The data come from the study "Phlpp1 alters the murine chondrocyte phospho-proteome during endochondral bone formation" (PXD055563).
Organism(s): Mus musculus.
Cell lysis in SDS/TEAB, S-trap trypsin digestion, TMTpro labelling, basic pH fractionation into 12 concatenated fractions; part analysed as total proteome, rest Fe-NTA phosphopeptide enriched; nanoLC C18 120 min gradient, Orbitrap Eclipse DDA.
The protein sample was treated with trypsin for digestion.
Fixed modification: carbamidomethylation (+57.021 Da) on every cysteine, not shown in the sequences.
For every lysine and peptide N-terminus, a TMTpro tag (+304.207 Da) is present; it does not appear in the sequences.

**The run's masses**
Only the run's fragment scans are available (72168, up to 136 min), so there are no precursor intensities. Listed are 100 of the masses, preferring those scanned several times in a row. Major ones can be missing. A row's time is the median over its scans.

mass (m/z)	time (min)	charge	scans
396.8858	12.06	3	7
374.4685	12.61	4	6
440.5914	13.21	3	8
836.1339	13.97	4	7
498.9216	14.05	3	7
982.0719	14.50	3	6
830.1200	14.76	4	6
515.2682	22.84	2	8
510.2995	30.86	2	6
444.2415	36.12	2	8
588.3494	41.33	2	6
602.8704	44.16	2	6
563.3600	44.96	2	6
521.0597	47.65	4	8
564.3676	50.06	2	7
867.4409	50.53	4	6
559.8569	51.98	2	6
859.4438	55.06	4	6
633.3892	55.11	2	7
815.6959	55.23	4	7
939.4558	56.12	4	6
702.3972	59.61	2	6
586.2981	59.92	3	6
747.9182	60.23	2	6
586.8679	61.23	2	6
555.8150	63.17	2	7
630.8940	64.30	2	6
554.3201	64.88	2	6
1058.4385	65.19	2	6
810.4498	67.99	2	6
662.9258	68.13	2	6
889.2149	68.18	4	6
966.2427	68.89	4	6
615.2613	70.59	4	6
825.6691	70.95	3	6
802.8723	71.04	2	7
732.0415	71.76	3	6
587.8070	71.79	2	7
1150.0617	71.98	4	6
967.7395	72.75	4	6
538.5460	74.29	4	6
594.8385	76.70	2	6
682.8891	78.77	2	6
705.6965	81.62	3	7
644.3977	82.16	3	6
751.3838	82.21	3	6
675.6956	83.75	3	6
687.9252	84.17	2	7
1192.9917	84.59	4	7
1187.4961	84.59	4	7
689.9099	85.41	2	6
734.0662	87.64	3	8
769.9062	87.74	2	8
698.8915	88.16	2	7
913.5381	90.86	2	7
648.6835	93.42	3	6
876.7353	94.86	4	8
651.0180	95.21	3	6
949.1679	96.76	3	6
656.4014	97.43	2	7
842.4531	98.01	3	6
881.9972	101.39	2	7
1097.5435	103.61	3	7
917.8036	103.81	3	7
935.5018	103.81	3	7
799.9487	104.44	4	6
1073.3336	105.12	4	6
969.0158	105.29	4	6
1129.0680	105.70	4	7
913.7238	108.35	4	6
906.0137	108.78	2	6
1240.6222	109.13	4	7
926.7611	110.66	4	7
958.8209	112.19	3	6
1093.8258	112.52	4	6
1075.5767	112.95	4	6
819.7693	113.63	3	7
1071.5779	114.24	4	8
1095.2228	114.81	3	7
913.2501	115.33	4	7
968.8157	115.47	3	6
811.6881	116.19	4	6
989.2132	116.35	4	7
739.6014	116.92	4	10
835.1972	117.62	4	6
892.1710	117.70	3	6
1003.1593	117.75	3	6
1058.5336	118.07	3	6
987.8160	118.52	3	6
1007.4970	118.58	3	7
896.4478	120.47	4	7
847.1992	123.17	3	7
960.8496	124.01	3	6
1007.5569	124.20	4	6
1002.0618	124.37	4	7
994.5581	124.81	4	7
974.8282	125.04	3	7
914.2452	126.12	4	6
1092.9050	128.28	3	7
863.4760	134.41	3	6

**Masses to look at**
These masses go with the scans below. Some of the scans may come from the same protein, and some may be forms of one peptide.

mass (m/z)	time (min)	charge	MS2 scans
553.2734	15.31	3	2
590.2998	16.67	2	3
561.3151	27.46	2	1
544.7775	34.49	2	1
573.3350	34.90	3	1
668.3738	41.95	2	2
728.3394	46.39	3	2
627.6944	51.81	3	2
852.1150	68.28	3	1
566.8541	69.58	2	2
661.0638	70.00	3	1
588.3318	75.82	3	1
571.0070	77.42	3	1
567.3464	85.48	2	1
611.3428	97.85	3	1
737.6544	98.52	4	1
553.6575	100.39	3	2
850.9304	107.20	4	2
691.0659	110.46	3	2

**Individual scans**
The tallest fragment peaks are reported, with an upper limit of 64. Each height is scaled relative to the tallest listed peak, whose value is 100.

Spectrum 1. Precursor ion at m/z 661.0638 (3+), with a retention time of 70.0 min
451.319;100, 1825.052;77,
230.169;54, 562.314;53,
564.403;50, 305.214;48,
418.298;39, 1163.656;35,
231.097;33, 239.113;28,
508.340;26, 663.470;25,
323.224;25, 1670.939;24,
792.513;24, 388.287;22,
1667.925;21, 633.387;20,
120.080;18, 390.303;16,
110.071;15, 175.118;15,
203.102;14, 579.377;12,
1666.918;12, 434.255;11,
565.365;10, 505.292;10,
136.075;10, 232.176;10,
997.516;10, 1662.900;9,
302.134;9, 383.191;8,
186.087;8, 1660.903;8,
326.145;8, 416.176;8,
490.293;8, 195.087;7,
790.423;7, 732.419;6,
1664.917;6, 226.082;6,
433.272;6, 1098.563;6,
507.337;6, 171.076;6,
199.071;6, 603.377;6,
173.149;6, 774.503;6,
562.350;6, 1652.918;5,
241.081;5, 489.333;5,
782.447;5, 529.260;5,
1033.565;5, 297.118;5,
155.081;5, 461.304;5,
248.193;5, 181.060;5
Suggested sequence: LFSSEETKK, very high, 98%
Source protein: ATP-dependent RNA helicase DDX24 (Ddx24, Q9ESV0)
What each peak is:
ion	m/z
imm. F	120.080
cleaved tag	305.214
a1	390.303
b1	418.298
y1	451.319
b2	565.365
y8^2	782.447
b6	997.516
b7	1098.563

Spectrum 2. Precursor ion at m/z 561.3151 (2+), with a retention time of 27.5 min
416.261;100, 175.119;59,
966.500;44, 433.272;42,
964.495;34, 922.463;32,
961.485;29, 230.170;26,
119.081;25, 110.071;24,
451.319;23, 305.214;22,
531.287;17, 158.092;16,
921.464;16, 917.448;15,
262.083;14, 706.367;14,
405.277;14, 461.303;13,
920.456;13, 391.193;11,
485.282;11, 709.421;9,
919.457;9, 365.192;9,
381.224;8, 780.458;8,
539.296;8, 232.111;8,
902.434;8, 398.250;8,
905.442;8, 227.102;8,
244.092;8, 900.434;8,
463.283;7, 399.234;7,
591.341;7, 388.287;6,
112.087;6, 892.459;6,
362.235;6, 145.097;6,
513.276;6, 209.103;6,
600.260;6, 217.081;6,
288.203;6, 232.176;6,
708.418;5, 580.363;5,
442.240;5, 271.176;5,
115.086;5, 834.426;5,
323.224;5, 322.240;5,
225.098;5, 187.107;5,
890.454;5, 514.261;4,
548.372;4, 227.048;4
Suggested sequence: GTQN[Deamidated]QLR, very high, 99%
Source protein: Zinc finger RNA-binding protein (Zfr, O88532)
What each peak is:
ion	m/z
imm. R-NH3	112.087
y1-NH3	158.092
y1	175.119
y2-NH3	271.176
y2	288.203
cleaved tag	305.214
b1	362.235
y3-H2O	398.250
y3-NH3	399.234
y3	416.261
b2	463.283
y4-H2O	513.276
y4-NH3	514.261
y4	531.287
b3	591.341
b4	706.367
b5	834.426

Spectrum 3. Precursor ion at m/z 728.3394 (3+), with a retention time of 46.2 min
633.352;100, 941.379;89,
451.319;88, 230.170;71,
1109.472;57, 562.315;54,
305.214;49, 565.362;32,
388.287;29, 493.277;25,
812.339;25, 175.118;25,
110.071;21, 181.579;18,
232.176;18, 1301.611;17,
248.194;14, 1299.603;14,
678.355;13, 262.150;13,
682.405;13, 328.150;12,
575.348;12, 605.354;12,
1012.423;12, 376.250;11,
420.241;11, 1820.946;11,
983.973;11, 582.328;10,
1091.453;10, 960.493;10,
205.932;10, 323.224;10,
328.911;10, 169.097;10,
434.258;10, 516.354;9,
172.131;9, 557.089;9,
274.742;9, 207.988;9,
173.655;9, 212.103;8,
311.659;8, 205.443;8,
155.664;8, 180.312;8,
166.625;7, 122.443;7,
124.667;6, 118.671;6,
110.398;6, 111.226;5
Suggested sequence: AGEAPTENPAPATEQSSAE plus a sodium ion in place of a proton (+21.982 Da), site not determined, low, 40%
Source protein: Y-box-binding protein 3 (Ybx3, Q9JKB3), if the peptide is right
What each peak is:
ion	m/z
cleaved tag	305.214
internal PTE	328.150
b1	376.250
b3	562.315
a4	605.354
b4	633.352
y9	941.379
b7	960.493
y10	1012.423
y11-H2O	1091.453
y11	1109.472

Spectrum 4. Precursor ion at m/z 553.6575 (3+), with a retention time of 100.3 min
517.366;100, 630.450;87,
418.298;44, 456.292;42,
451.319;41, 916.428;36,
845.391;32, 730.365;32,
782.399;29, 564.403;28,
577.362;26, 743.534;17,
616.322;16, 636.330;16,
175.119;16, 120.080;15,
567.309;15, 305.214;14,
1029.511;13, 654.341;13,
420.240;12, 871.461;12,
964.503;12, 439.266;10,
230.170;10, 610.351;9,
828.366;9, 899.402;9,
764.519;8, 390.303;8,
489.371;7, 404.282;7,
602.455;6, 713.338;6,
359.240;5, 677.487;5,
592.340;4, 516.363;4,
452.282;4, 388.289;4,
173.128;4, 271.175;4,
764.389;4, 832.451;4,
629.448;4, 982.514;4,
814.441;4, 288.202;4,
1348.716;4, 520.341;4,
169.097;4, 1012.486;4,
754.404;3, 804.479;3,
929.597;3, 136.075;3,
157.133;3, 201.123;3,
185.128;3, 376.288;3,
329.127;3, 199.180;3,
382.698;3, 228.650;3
Suggested sequence: LVILAN[Deamidated]NCPALR, very high, 99%
Source protein: Large ribosomal subunit protein eL30 (Rpl30, P62889)
What each peak is:
ion	m/z
internal LA-CO	157.133
internal PA	169.097
y1	175.119
internal LA	185.128
y4^2	228.650
y2-NH3	271.175
y2	288.202
cleaved tag	305.214
internal CPA	329.127
y3	359.240
a1	390.303
b1	418.298
y4-NH3	439.266
y4	456.292
a2	489.371
b2	517.366
a3	602.455
y5	616.322
b3	630.450
y6-NH3	713.338
y6	730.365
b4	743.534
y7-NH3	828.366
y7	845.391
y8-NH3	899.402
y8	916.428
b6	929.597
y9-NH3	1012.486
y9	1029.511

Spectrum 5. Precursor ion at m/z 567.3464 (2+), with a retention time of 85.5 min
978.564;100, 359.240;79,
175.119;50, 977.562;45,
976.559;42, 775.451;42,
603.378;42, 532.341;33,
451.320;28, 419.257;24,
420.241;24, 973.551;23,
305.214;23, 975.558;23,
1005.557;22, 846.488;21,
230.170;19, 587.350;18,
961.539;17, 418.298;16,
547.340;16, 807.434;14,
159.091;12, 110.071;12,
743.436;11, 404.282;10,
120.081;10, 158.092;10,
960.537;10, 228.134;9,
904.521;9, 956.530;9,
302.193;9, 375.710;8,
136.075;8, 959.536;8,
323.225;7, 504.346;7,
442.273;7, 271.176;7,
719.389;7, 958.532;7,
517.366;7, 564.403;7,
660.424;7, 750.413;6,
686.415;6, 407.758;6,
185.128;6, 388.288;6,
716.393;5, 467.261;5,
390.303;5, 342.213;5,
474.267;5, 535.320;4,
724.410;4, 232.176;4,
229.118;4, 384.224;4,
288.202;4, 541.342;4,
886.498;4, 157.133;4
Suggested sequence: LELDALR, very high, 99%
Source protein: Transcription factor MafF (Maff, O54791) (or a close relative)
What each peak is:
ion	m/z
y1-NH3	158.092
y1	175.119
y2-NH3	271.176
y2	288.202
cleaved tag	305.214
y3-NH3	342.213
y3	359.240
a1	390.303
b1	418.298
y4	474.267
b2	547.340
y5	587.350
b3	660.424
y6	716.393
b4	775.451
b5	846.488

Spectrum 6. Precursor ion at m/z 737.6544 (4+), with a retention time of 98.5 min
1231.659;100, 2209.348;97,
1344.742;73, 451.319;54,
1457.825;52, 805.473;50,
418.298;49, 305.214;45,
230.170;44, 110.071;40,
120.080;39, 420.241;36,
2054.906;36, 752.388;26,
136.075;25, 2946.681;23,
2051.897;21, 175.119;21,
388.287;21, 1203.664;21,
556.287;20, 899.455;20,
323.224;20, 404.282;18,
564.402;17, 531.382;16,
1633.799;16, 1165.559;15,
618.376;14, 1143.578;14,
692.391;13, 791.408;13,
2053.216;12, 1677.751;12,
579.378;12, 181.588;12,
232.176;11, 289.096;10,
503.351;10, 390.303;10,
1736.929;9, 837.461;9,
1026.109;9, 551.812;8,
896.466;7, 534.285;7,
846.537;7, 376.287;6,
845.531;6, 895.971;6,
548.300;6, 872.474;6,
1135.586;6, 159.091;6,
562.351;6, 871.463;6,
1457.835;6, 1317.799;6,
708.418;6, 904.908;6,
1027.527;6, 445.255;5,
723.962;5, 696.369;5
Suggested sequence: RIEGEVNEILFCQLHPEQK, very high, 98%
Source protein: eEF1A lysine and N-terminal methyltransferase (Mettl13, Q91YR5)
What each peak is:
ion	m/z
imm. H	110.071
imm. F	120.080
cleaved tag	305.214
b5^2	445.255
y1	451.319
b7^2	551.812
y2-NH3	562.351
y2	579.378
y3	708.418
y4	805.473
b5-NH3	872.474
a8	1203.664
b8	1231.659
b9	1344.742
b10	1457.825

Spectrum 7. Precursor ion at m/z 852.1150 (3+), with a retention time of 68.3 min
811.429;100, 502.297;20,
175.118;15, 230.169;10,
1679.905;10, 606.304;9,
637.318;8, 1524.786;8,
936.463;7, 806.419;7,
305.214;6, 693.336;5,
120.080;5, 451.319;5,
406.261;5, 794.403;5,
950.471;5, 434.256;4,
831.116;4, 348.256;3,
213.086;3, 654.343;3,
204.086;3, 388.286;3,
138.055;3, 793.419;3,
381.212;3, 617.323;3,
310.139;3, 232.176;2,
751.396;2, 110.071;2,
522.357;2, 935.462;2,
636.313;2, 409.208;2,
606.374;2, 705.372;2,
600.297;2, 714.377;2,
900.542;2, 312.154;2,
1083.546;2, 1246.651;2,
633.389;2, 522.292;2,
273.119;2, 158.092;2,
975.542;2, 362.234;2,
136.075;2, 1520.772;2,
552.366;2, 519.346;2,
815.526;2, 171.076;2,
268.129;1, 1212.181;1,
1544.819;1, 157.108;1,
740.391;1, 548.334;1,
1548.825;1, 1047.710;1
Suggested sequence: EGDVTSGM[Oxidation]VKDPPDVLDR, very high, 99%
Source protein: Zinc finger RNA-binding protein (Zfr, O88532)
What each peak is:
ion	m/z
y1-H2O	157.108
y1-NH3	158.092
y1	175.118
internal DP	213.086
y2-NH3	273.119
cleaved tag	305.214
internal DPP	310.139
internal PDV	312.154
a1	406.261
internal PPDV	409.208
b1	434.256
y4	502.297
internal PPDVL	522.292
internal KD	548.334
y5-NH3	600.297
b3	606.304
y5	617.323
internal PPDVLD	637.318
b4	705.372
y6	714.377
y7-H2O	793.419
y7-NH3	794.403
b5	806.419
y7	811.429
b7	950.471
b11-CH4SO	1679.905

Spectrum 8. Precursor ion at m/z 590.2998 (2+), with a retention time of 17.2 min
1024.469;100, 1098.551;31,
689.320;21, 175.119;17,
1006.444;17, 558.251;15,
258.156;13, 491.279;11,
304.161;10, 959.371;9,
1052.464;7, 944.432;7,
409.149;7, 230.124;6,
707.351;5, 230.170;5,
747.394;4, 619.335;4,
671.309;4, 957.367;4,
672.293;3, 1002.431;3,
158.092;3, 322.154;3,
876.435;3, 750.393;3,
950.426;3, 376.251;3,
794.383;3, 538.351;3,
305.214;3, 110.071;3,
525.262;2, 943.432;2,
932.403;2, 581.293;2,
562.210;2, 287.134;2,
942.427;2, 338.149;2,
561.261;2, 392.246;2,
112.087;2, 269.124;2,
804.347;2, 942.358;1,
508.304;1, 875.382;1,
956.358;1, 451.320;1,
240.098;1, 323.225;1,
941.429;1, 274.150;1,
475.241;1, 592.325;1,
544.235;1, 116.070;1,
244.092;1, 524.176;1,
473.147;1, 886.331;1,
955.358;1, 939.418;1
Suggested sequence: ADQQEER, very high, 99%
Source protein: ATP-dependent RNA helicase DDX24 (Ddx24, Q9ESV0)
What each peak is:
ion	m/z
imm. R-NH3	112.087
y1-NH3	158.092
y1	175.119
y2-NH3	287.134
y2	304.161
cleaved tag	305.214
b1	376.251
b2	491.279
y4-NH3	544.235
y4	561.261
parent-H2O^2	581.293
b3	619.335
y5-H2O	671.309
y5-NH3	672.293
y5	689.320
b4	747.394
y6	804.347
b5	876.435

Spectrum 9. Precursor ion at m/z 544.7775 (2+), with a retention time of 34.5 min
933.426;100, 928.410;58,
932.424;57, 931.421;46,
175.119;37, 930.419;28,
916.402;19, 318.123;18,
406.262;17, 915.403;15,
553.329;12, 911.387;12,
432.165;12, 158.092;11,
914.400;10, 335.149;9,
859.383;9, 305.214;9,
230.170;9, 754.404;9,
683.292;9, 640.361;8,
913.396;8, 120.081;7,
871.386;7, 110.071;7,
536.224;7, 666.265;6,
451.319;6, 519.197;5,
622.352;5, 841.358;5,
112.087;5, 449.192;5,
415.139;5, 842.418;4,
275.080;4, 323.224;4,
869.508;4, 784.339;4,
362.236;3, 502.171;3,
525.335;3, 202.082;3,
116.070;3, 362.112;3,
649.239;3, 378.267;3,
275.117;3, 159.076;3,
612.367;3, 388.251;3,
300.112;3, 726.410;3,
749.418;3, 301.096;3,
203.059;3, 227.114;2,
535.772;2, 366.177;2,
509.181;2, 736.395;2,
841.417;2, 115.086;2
Suggested sequence: GYAASCR, moderate, 75%
Source protein: Transcription factor MafF (Maff, O54791) (or a close relative), if the peptide is right
What each peak is:
ion	m/z
imm. R-NH3	112.087
y1-NH3	158.092
y1	175.119
cleaved tag	305.214
y2-NH3	318.123
y2	335.149
b1	362.236
parent-H2O^2	535.772
a5	726.410
b5-H2O	736.395
b5	754.404

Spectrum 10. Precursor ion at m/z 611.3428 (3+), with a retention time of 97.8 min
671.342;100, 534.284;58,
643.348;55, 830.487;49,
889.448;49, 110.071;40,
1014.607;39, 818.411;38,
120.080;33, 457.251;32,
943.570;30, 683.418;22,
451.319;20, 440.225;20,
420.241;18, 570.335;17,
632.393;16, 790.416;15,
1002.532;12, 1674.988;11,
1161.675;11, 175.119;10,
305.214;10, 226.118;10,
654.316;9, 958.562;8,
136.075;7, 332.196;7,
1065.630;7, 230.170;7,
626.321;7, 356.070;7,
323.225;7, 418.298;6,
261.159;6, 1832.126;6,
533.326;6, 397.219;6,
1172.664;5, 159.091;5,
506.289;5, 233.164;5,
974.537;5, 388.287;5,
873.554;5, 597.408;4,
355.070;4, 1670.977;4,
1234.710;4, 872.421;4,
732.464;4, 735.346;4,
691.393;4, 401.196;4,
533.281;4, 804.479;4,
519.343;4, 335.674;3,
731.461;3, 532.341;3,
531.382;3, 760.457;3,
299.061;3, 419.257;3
Suggested sequence: DNHFAIFIIPQGR, very high, 99%
Source protein: eEF1A lysine and N-terminal methyltransferase (Mettl13, Q91YR5)
What each peak is:
ion	m/z
imm. H	110.071
imm. F	120.080
y1	175.119
internal PQ	226.118
internal IF-CO	233.164
internal IF	261.159
cleaved tag	305.214
internal FAI	332.196
b4-NH3^2	401.196
b1	420.241
y4-NH3	440.225
y4	457.251
a2	506.289
b2	534.284
y5	570.335
a3	643.348
b3-NH3	654.316
b3	671.342
y6	683.418
a4	790.416
b4	818.411
y7	830.487
b5-NH3	872.421
b5	889.448
y8	943.570
a6	974.537
b6	1002.532
y9	1014.607
y10	1161.675
Likely also present: RVVPSDLYPLVLR (3+), giving y5 597.408, y7 873.554, b6 958.562, y10 1172.664, b8 1234.710

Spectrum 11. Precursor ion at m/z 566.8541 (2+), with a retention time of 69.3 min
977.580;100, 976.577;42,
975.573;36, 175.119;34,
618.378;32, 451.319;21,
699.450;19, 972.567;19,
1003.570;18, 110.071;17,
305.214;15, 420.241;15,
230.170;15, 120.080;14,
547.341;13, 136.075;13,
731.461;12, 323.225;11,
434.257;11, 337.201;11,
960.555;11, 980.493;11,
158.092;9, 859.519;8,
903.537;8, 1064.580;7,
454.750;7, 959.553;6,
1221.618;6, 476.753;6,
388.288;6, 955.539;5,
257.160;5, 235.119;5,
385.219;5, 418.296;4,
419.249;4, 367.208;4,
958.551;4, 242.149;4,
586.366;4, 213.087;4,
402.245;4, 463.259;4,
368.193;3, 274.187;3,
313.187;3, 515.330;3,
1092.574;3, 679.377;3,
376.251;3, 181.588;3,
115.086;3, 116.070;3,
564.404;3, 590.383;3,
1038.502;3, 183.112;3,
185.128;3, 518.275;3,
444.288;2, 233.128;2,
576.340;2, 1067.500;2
Suggested sequence: ELAIQVR, very high, 99%
Source protein: ATP-dependent RNA helicase DDX24 (Ddx24, Q9ESV0)
What each peak is:
ion	m/z
y1-NH3	158.092
y1	175.119
y2-NH3	257.160
y2	274.187
cleaved tag	305.214
internal AIQ	313.187
y3-NH3	385.219
y3	402.245
b1	434.257
y4	515.330
b2	547.341
y5	586.366
a3	590.383
b3	618.378
y6	699.450
b4	731.461
b5	859.519

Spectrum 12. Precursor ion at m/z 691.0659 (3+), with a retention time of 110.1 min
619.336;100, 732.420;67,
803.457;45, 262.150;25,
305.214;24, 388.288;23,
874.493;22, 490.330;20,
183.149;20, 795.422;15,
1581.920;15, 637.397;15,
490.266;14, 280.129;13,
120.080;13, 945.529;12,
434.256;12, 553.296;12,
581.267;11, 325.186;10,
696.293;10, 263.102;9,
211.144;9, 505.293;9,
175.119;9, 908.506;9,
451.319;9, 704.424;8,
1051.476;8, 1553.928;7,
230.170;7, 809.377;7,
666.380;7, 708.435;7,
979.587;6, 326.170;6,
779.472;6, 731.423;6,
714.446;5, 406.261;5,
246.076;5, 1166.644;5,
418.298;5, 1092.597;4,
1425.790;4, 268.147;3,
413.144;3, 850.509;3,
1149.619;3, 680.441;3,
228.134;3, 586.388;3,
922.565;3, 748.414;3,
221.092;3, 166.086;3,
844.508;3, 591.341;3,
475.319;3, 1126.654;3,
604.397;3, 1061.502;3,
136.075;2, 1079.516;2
Suggested sequence: EANLAAAFGKPINF, very high, 99%
Source protein: Dihydrolipoyl dehydrogenase, mitochondrial (Dld, O08749)
What each peak is:
ion	m/z
imm. F	120.080
y1	166.086
internal PI-CO	183.149
internal PI	211.144
internal NL	228.134
y2-NH3	263.102
y2	280.129
cleaved tag	305.214
internal PIN	325.186
a1	406.261
b1	434.256
y4	490.266
internal GK	490.330
b2	505.293
a3	591.341
b3	619.336
internal FGK	637.397
a4	704.424
internal AFGK	708.435
b4	732.420
b5	803.457
b6	874.493
y5	922.565
b7	945.529
y6	979.587
b8	1092.597
y7	1126.654
b9	1149.619
a10	1553.928
b10	1581.920

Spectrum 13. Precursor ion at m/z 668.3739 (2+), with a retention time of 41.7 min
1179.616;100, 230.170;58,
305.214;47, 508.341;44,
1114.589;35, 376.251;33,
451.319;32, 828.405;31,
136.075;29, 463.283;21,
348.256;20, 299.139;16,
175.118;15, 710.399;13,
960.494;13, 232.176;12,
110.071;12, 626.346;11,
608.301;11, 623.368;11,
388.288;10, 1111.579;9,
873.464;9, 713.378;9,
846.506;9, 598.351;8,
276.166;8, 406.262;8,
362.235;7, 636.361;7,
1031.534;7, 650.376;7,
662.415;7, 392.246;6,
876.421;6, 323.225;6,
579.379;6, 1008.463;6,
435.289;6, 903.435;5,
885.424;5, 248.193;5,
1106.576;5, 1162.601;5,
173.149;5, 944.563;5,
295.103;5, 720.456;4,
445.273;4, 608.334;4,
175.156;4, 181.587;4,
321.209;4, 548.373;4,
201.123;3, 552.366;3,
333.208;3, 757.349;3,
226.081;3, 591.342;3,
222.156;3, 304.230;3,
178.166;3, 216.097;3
Suggested sequence: ASYSDGK, very high, 99%
Source protein: DNA mismatch repair protein Mlh1 (Mlh1, Q9JK91)
What each peak is:
ion	m/z
imm. Y	136.075
cleaved tag	305.214
a1	348.256
b1	376.251
a2	435.289
b2-H2O	445.273
y1	451.319
b2	463.283
y2	508.341
a3	598.351
b3-H2O	608.334
y3	623.368
b3	626.346
y4	710.399
b4	713.378
b5	828.405
y5	873.464
b6	885.424
y6	960.494

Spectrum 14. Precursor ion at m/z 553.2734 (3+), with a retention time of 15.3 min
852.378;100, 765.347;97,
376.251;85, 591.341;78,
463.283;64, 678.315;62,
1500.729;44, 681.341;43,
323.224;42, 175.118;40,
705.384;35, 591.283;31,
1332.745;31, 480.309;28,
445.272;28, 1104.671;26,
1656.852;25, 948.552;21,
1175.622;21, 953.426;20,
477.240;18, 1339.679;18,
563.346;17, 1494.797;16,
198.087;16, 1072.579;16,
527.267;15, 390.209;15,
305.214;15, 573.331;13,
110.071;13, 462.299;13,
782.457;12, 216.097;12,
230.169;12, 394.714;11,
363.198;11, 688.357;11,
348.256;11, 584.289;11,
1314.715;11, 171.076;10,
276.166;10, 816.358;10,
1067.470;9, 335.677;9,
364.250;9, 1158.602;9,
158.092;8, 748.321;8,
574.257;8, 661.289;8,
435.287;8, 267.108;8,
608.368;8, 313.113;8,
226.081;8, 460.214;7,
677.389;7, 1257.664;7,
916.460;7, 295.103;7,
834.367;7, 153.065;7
Suggested sequence: ASQNTSSSNNSTR, very high, 99%
Source protein: Zinc finger RNA-binding protein (Zfr, O88532)
What each peak is:
ion	m/z
y1-NH3	158.092
y1	175.118
internal SQ-H2O	198.087
internal SQ	216.097
y2	276.166
cleaved tag	305.214
a1	348.256
y3	363.198
b1	376.251
a2	435.287
b2-H2O	445.272
y4-NH3	460.214
b2	463.283
y4	477.240
a3	563.346
b3-H2O	573.331
y5-NH3	574.257
y5	591.283
b3	591.341
y6-NH3	661.289
a4	677.389
y6	678.315
b4-NH3	688.357
b4	705.384
y7-NH3	748.321
y7	765.347
y8-H2O	834.367
y8	852.378
y9	953.426
y10	1067.470

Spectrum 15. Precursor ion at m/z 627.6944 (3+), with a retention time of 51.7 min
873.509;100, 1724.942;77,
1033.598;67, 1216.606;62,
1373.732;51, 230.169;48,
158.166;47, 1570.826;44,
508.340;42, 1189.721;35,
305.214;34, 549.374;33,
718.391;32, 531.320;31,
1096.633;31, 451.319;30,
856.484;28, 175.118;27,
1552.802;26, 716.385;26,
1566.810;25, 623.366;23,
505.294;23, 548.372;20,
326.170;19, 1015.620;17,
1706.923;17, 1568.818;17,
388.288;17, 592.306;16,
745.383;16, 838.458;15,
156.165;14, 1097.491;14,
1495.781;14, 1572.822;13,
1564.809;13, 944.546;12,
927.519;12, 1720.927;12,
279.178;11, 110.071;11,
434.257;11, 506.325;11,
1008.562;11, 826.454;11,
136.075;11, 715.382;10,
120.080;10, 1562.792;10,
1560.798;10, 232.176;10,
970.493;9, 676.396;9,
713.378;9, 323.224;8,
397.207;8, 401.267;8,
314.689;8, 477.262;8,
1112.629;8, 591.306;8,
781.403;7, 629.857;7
Suggested sequence: SRPLN[Deamidated]AVSQDGK, high, 95%
Source protein: Y-box-binding protein 3 (Ybx3, Q9JKB3)
What each peak is:
ion	m/z
cleaved tag	305.214
b3-NH3^2	314.689
internal PLN[Deamidated]	326.170
internal PLN[Deamidated]A	397.207
y1	451.319
y2	508.340
b2-NH3	531.320
y3	623.366
b9^2	629.857
y5	838.458
b5-NH3	856.484
b5	873.509
b6-NH3	927.519
b6	944.546
y7	1008.562
b8-H2O	1112.629
b10	1373.732

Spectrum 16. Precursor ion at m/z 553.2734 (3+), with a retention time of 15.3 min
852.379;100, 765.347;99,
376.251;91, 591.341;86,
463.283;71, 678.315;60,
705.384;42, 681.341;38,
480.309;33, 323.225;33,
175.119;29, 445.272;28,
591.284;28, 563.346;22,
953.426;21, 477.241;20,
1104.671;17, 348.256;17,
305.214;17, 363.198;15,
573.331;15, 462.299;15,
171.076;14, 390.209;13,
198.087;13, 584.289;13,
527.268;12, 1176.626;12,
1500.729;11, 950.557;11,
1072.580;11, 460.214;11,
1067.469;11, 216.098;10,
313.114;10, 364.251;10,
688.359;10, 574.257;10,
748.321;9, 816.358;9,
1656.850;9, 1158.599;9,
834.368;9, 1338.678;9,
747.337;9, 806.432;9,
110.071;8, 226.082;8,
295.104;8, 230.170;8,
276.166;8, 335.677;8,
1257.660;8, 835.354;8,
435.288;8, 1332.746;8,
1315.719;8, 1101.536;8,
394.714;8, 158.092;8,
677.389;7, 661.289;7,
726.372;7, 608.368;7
The same precursor as scan 14 and at about the same time. Recurring here: scan 14's y3, y4, y5, y6, y7, y8, y9 and y10.
Suggested sequence: ASQNTSSSNNSTR, very high, 99%
Source protein: Zinc finger RNA-binding protein (Zfr, O88532)
What each peak is:
ion	m/z
y1-NH3	158.092
y1	175.119
internal SQ-H2O	198.087
internal SQ	216.098
y2	276.166
cleaved tag	305.214
a1	348.256
y3	363.198
b1	376.251
a2	435.288
b2-H2O	445.272
y4-NH3	460.214
b2	463.283
y4	477.241
a3	563.346
b3-H2O	573.331
y5-NH3	574.257
y5	591.284
b3	591.341
y6-NH3	661.289
a4	677.389
y6	678.315
b4-NH3	688.359
b4	705.384
y7-H2O	747.337
y7-NH3	748.321
y7	765.347
b5	806.432
y8-H2O	834.368
y8-NH3	835.354
y8	852.379
y9	953.426
y10	1067.469

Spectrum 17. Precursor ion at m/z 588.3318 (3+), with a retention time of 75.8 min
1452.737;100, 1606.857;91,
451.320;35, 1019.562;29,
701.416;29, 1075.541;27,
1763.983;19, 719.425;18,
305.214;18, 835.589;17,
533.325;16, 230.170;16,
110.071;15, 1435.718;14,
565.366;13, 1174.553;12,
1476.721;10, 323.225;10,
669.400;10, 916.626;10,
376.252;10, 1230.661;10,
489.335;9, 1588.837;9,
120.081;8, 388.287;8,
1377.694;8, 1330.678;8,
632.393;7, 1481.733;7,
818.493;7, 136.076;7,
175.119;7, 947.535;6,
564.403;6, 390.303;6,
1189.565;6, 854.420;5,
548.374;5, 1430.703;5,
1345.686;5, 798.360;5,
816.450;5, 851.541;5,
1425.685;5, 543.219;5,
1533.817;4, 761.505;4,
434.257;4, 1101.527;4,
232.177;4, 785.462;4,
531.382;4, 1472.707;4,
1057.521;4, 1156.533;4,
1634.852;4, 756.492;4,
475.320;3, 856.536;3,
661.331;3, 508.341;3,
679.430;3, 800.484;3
Suggested sequence: no peptide assigned

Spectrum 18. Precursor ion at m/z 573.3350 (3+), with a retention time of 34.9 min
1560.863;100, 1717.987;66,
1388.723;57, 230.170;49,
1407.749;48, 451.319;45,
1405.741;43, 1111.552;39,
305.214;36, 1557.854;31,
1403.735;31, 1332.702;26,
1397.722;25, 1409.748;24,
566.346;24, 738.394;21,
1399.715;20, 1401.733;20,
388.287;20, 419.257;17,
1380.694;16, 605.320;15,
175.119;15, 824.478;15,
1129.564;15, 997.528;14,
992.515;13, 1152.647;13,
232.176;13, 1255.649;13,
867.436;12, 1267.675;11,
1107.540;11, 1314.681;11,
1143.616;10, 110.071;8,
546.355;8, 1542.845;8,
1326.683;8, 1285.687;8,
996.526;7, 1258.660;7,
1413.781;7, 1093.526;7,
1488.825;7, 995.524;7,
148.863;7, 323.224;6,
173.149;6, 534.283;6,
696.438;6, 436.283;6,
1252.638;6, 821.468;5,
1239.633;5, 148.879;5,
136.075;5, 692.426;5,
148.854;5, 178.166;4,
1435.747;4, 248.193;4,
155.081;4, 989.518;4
Suggested sequence: NKEGDDK, high, 90%
Source protein: Zinc finger RNA-binding protein (Zfr, O88532)
What each peak is:
ion	m/z
cleaved tag	305.214
b1	419.257
y1	451.319
y2	566.346
y4	738.394
y5	867.436
b5	1152.647
b6	1267.675
parent	1717.987

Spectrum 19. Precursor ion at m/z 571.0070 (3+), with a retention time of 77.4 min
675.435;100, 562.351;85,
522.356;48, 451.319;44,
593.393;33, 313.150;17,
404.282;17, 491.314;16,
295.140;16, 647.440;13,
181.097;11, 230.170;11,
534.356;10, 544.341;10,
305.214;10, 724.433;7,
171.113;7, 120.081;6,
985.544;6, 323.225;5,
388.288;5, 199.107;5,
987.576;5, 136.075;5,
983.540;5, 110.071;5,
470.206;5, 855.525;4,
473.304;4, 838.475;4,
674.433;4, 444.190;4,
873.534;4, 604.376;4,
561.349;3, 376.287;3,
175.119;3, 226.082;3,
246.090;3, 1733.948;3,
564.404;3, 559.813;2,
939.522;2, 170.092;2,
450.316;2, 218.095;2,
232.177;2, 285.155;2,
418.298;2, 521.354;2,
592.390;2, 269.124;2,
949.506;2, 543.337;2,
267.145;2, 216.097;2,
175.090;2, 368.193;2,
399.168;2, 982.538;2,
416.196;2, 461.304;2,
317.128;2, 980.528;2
Suggested sequence: VSAIPTNMAAK, very high, 99%
Source protein: Zinc finger RNA-binding protein (Zfr, O88532)
What each peak is:
ion	m/z
internal PT-CO	171.113
internal PT-H2O	181.097
internal PT	199.107
internal TN	216.097
internal NM-CO	218.095
internal NM	246.090
internal PTN-H2O	295.140
cleaved tag	305.214
internal PTN	313.150
internal NMA	317.128
a1	376.287
b1	404.282
internal PTNM	444.190
y1	451.319
b2-H2O	473.304
b2	491.314
y2	522.356
a3	534.356
b3-H2O	544.341
b3	562.351
y3	593.393
a4	647.440
b4	675.435
y4	724.433
y5	838.475
b6-H2O	855.525
b6	873.534
y6	939.522
b7	987.576

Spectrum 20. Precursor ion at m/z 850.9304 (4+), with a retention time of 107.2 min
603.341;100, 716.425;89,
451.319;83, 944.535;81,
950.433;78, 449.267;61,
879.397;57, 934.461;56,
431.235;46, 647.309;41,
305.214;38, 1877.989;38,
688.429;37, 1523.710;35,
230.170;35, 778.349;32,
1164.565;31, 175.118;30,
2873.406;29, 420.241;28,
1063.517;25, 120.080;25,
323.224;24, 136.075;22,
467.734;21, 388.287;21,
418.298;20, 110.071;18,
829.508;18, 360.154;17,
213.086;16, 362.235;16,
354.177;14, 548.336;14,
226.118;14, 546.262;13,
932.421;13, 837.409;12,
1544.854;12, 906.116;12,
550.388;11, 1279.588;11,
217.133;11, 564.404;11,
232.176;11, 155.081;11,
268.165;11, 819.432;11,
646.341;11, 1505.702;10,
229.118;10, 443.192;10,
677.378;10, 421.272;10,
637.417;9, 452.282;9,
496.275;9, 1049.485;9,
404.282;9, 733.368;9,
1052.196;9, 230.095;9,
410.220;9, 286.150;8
Suggested sequence: GSPGLLDPCEKDPFDTLATMTDQQR, very high, 99%
Source protein: Zinc finger RNA-binding protein (Zfr, O88532)
What each peak is:
ion	m/z
imm. F	120.080
internal PG	155.081
y1	175.118
internal DP	213.086
internal LD	229.118
internal PGL	268.165
y2-NH3	286.150
cleaved tag	305.214
internal DPF	360.154
b1	362.235
a2	421.272
y3	431.235
b2	449.267
internal PGLLD	496.275
y4	546.262
internal KD	548.336
b4	603.341
y5	647.309
internal EKD	677.378
a5	688.429
b5	716.425
y6	778.349
internal PCEK	819.432
b6	829.508
internal CEKD	837.409
y7	879.397
y8-H2O	932.421
internal PCEKD	934.461
b7	944.535
y8	950.433
y9	1063.517
y10	1164.565
y11	1279.588
y13-H2O	1505.702
y13	1523.710
b12	1877.989

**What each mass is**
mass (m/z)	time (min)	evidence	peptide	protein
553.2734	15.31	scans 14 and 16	ASQNTSSSNNSTR	Zfr
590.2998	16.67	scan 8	ADQQEER	Ddx24
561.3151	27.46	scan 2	GTQN[Deamidated]QLR	Zfr
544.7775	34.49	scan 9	GYAASCR (uncertain)	Maff (or a close relative), if the peptide is right
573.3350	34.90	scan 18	NKEGDDK	Zfr
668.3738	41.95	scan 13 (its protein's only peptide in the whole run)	ASYSDGK	Mlh1 (rests on one peptide)
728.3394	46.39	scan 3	AGEAPTENPAPATEQSSAE + a sodium ion in place of a proton (+21.982 Da) (site open) (only a guess)	Ybx3, if the peptide is right
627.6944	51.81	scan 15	SRPLN[Deamidated]AVSQDGK	Ybx3
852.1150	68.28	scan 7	EGDVTSGM[Oxidation]VKDPPDVLDR	Zfr
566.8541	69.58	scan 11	ELAIQVR	Ddx24
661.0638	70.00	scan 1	LFSSEETKK	Ddx24
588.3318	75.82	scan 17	unassigned	-
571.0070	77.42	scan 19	VSAIPTNMAAK	Zfr
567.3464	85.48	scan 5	LELDALR	Maff (or a close relative)
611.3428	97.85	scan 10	DNHFAIFIIPQGR	Mettl13
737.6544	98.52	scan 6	RIEGEVNEILFCQLHPEQK	Mettl13
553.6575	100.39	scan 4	LVILAN[Deamidated]NCPALR	Rpl30
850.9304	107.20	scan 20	GSPGLLDPCEKDPFDTLATMTDQQR	Zfr
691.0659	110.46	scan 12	EANLAAAFGKPINF	Dld

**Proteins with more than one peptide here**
- Scans 1, 8 and 11: 3 peptides of ATP-dependent RNA helicase DDX24 (Ddx24, Q9ESV0). These scans cover residues 65-73, 398-404 and 773-779 of its 857 residues.
- Scans 2, 7, 14, 16, 18, 19 and 20: 6 peptides of Zinc finger RNA-binding protein (Zfr, O88532). These scans cover residues 364-383, 485-495, 770-776, 879-896 and 983-1007 of its 1074 residues.
- Scans 6 and 10: 2 peptides of eEF1A lysine and N-terminal methyltransferase (Mettl13, Q91YR5). These scans cover residues 297-309 and 640-658 of its 698 residues.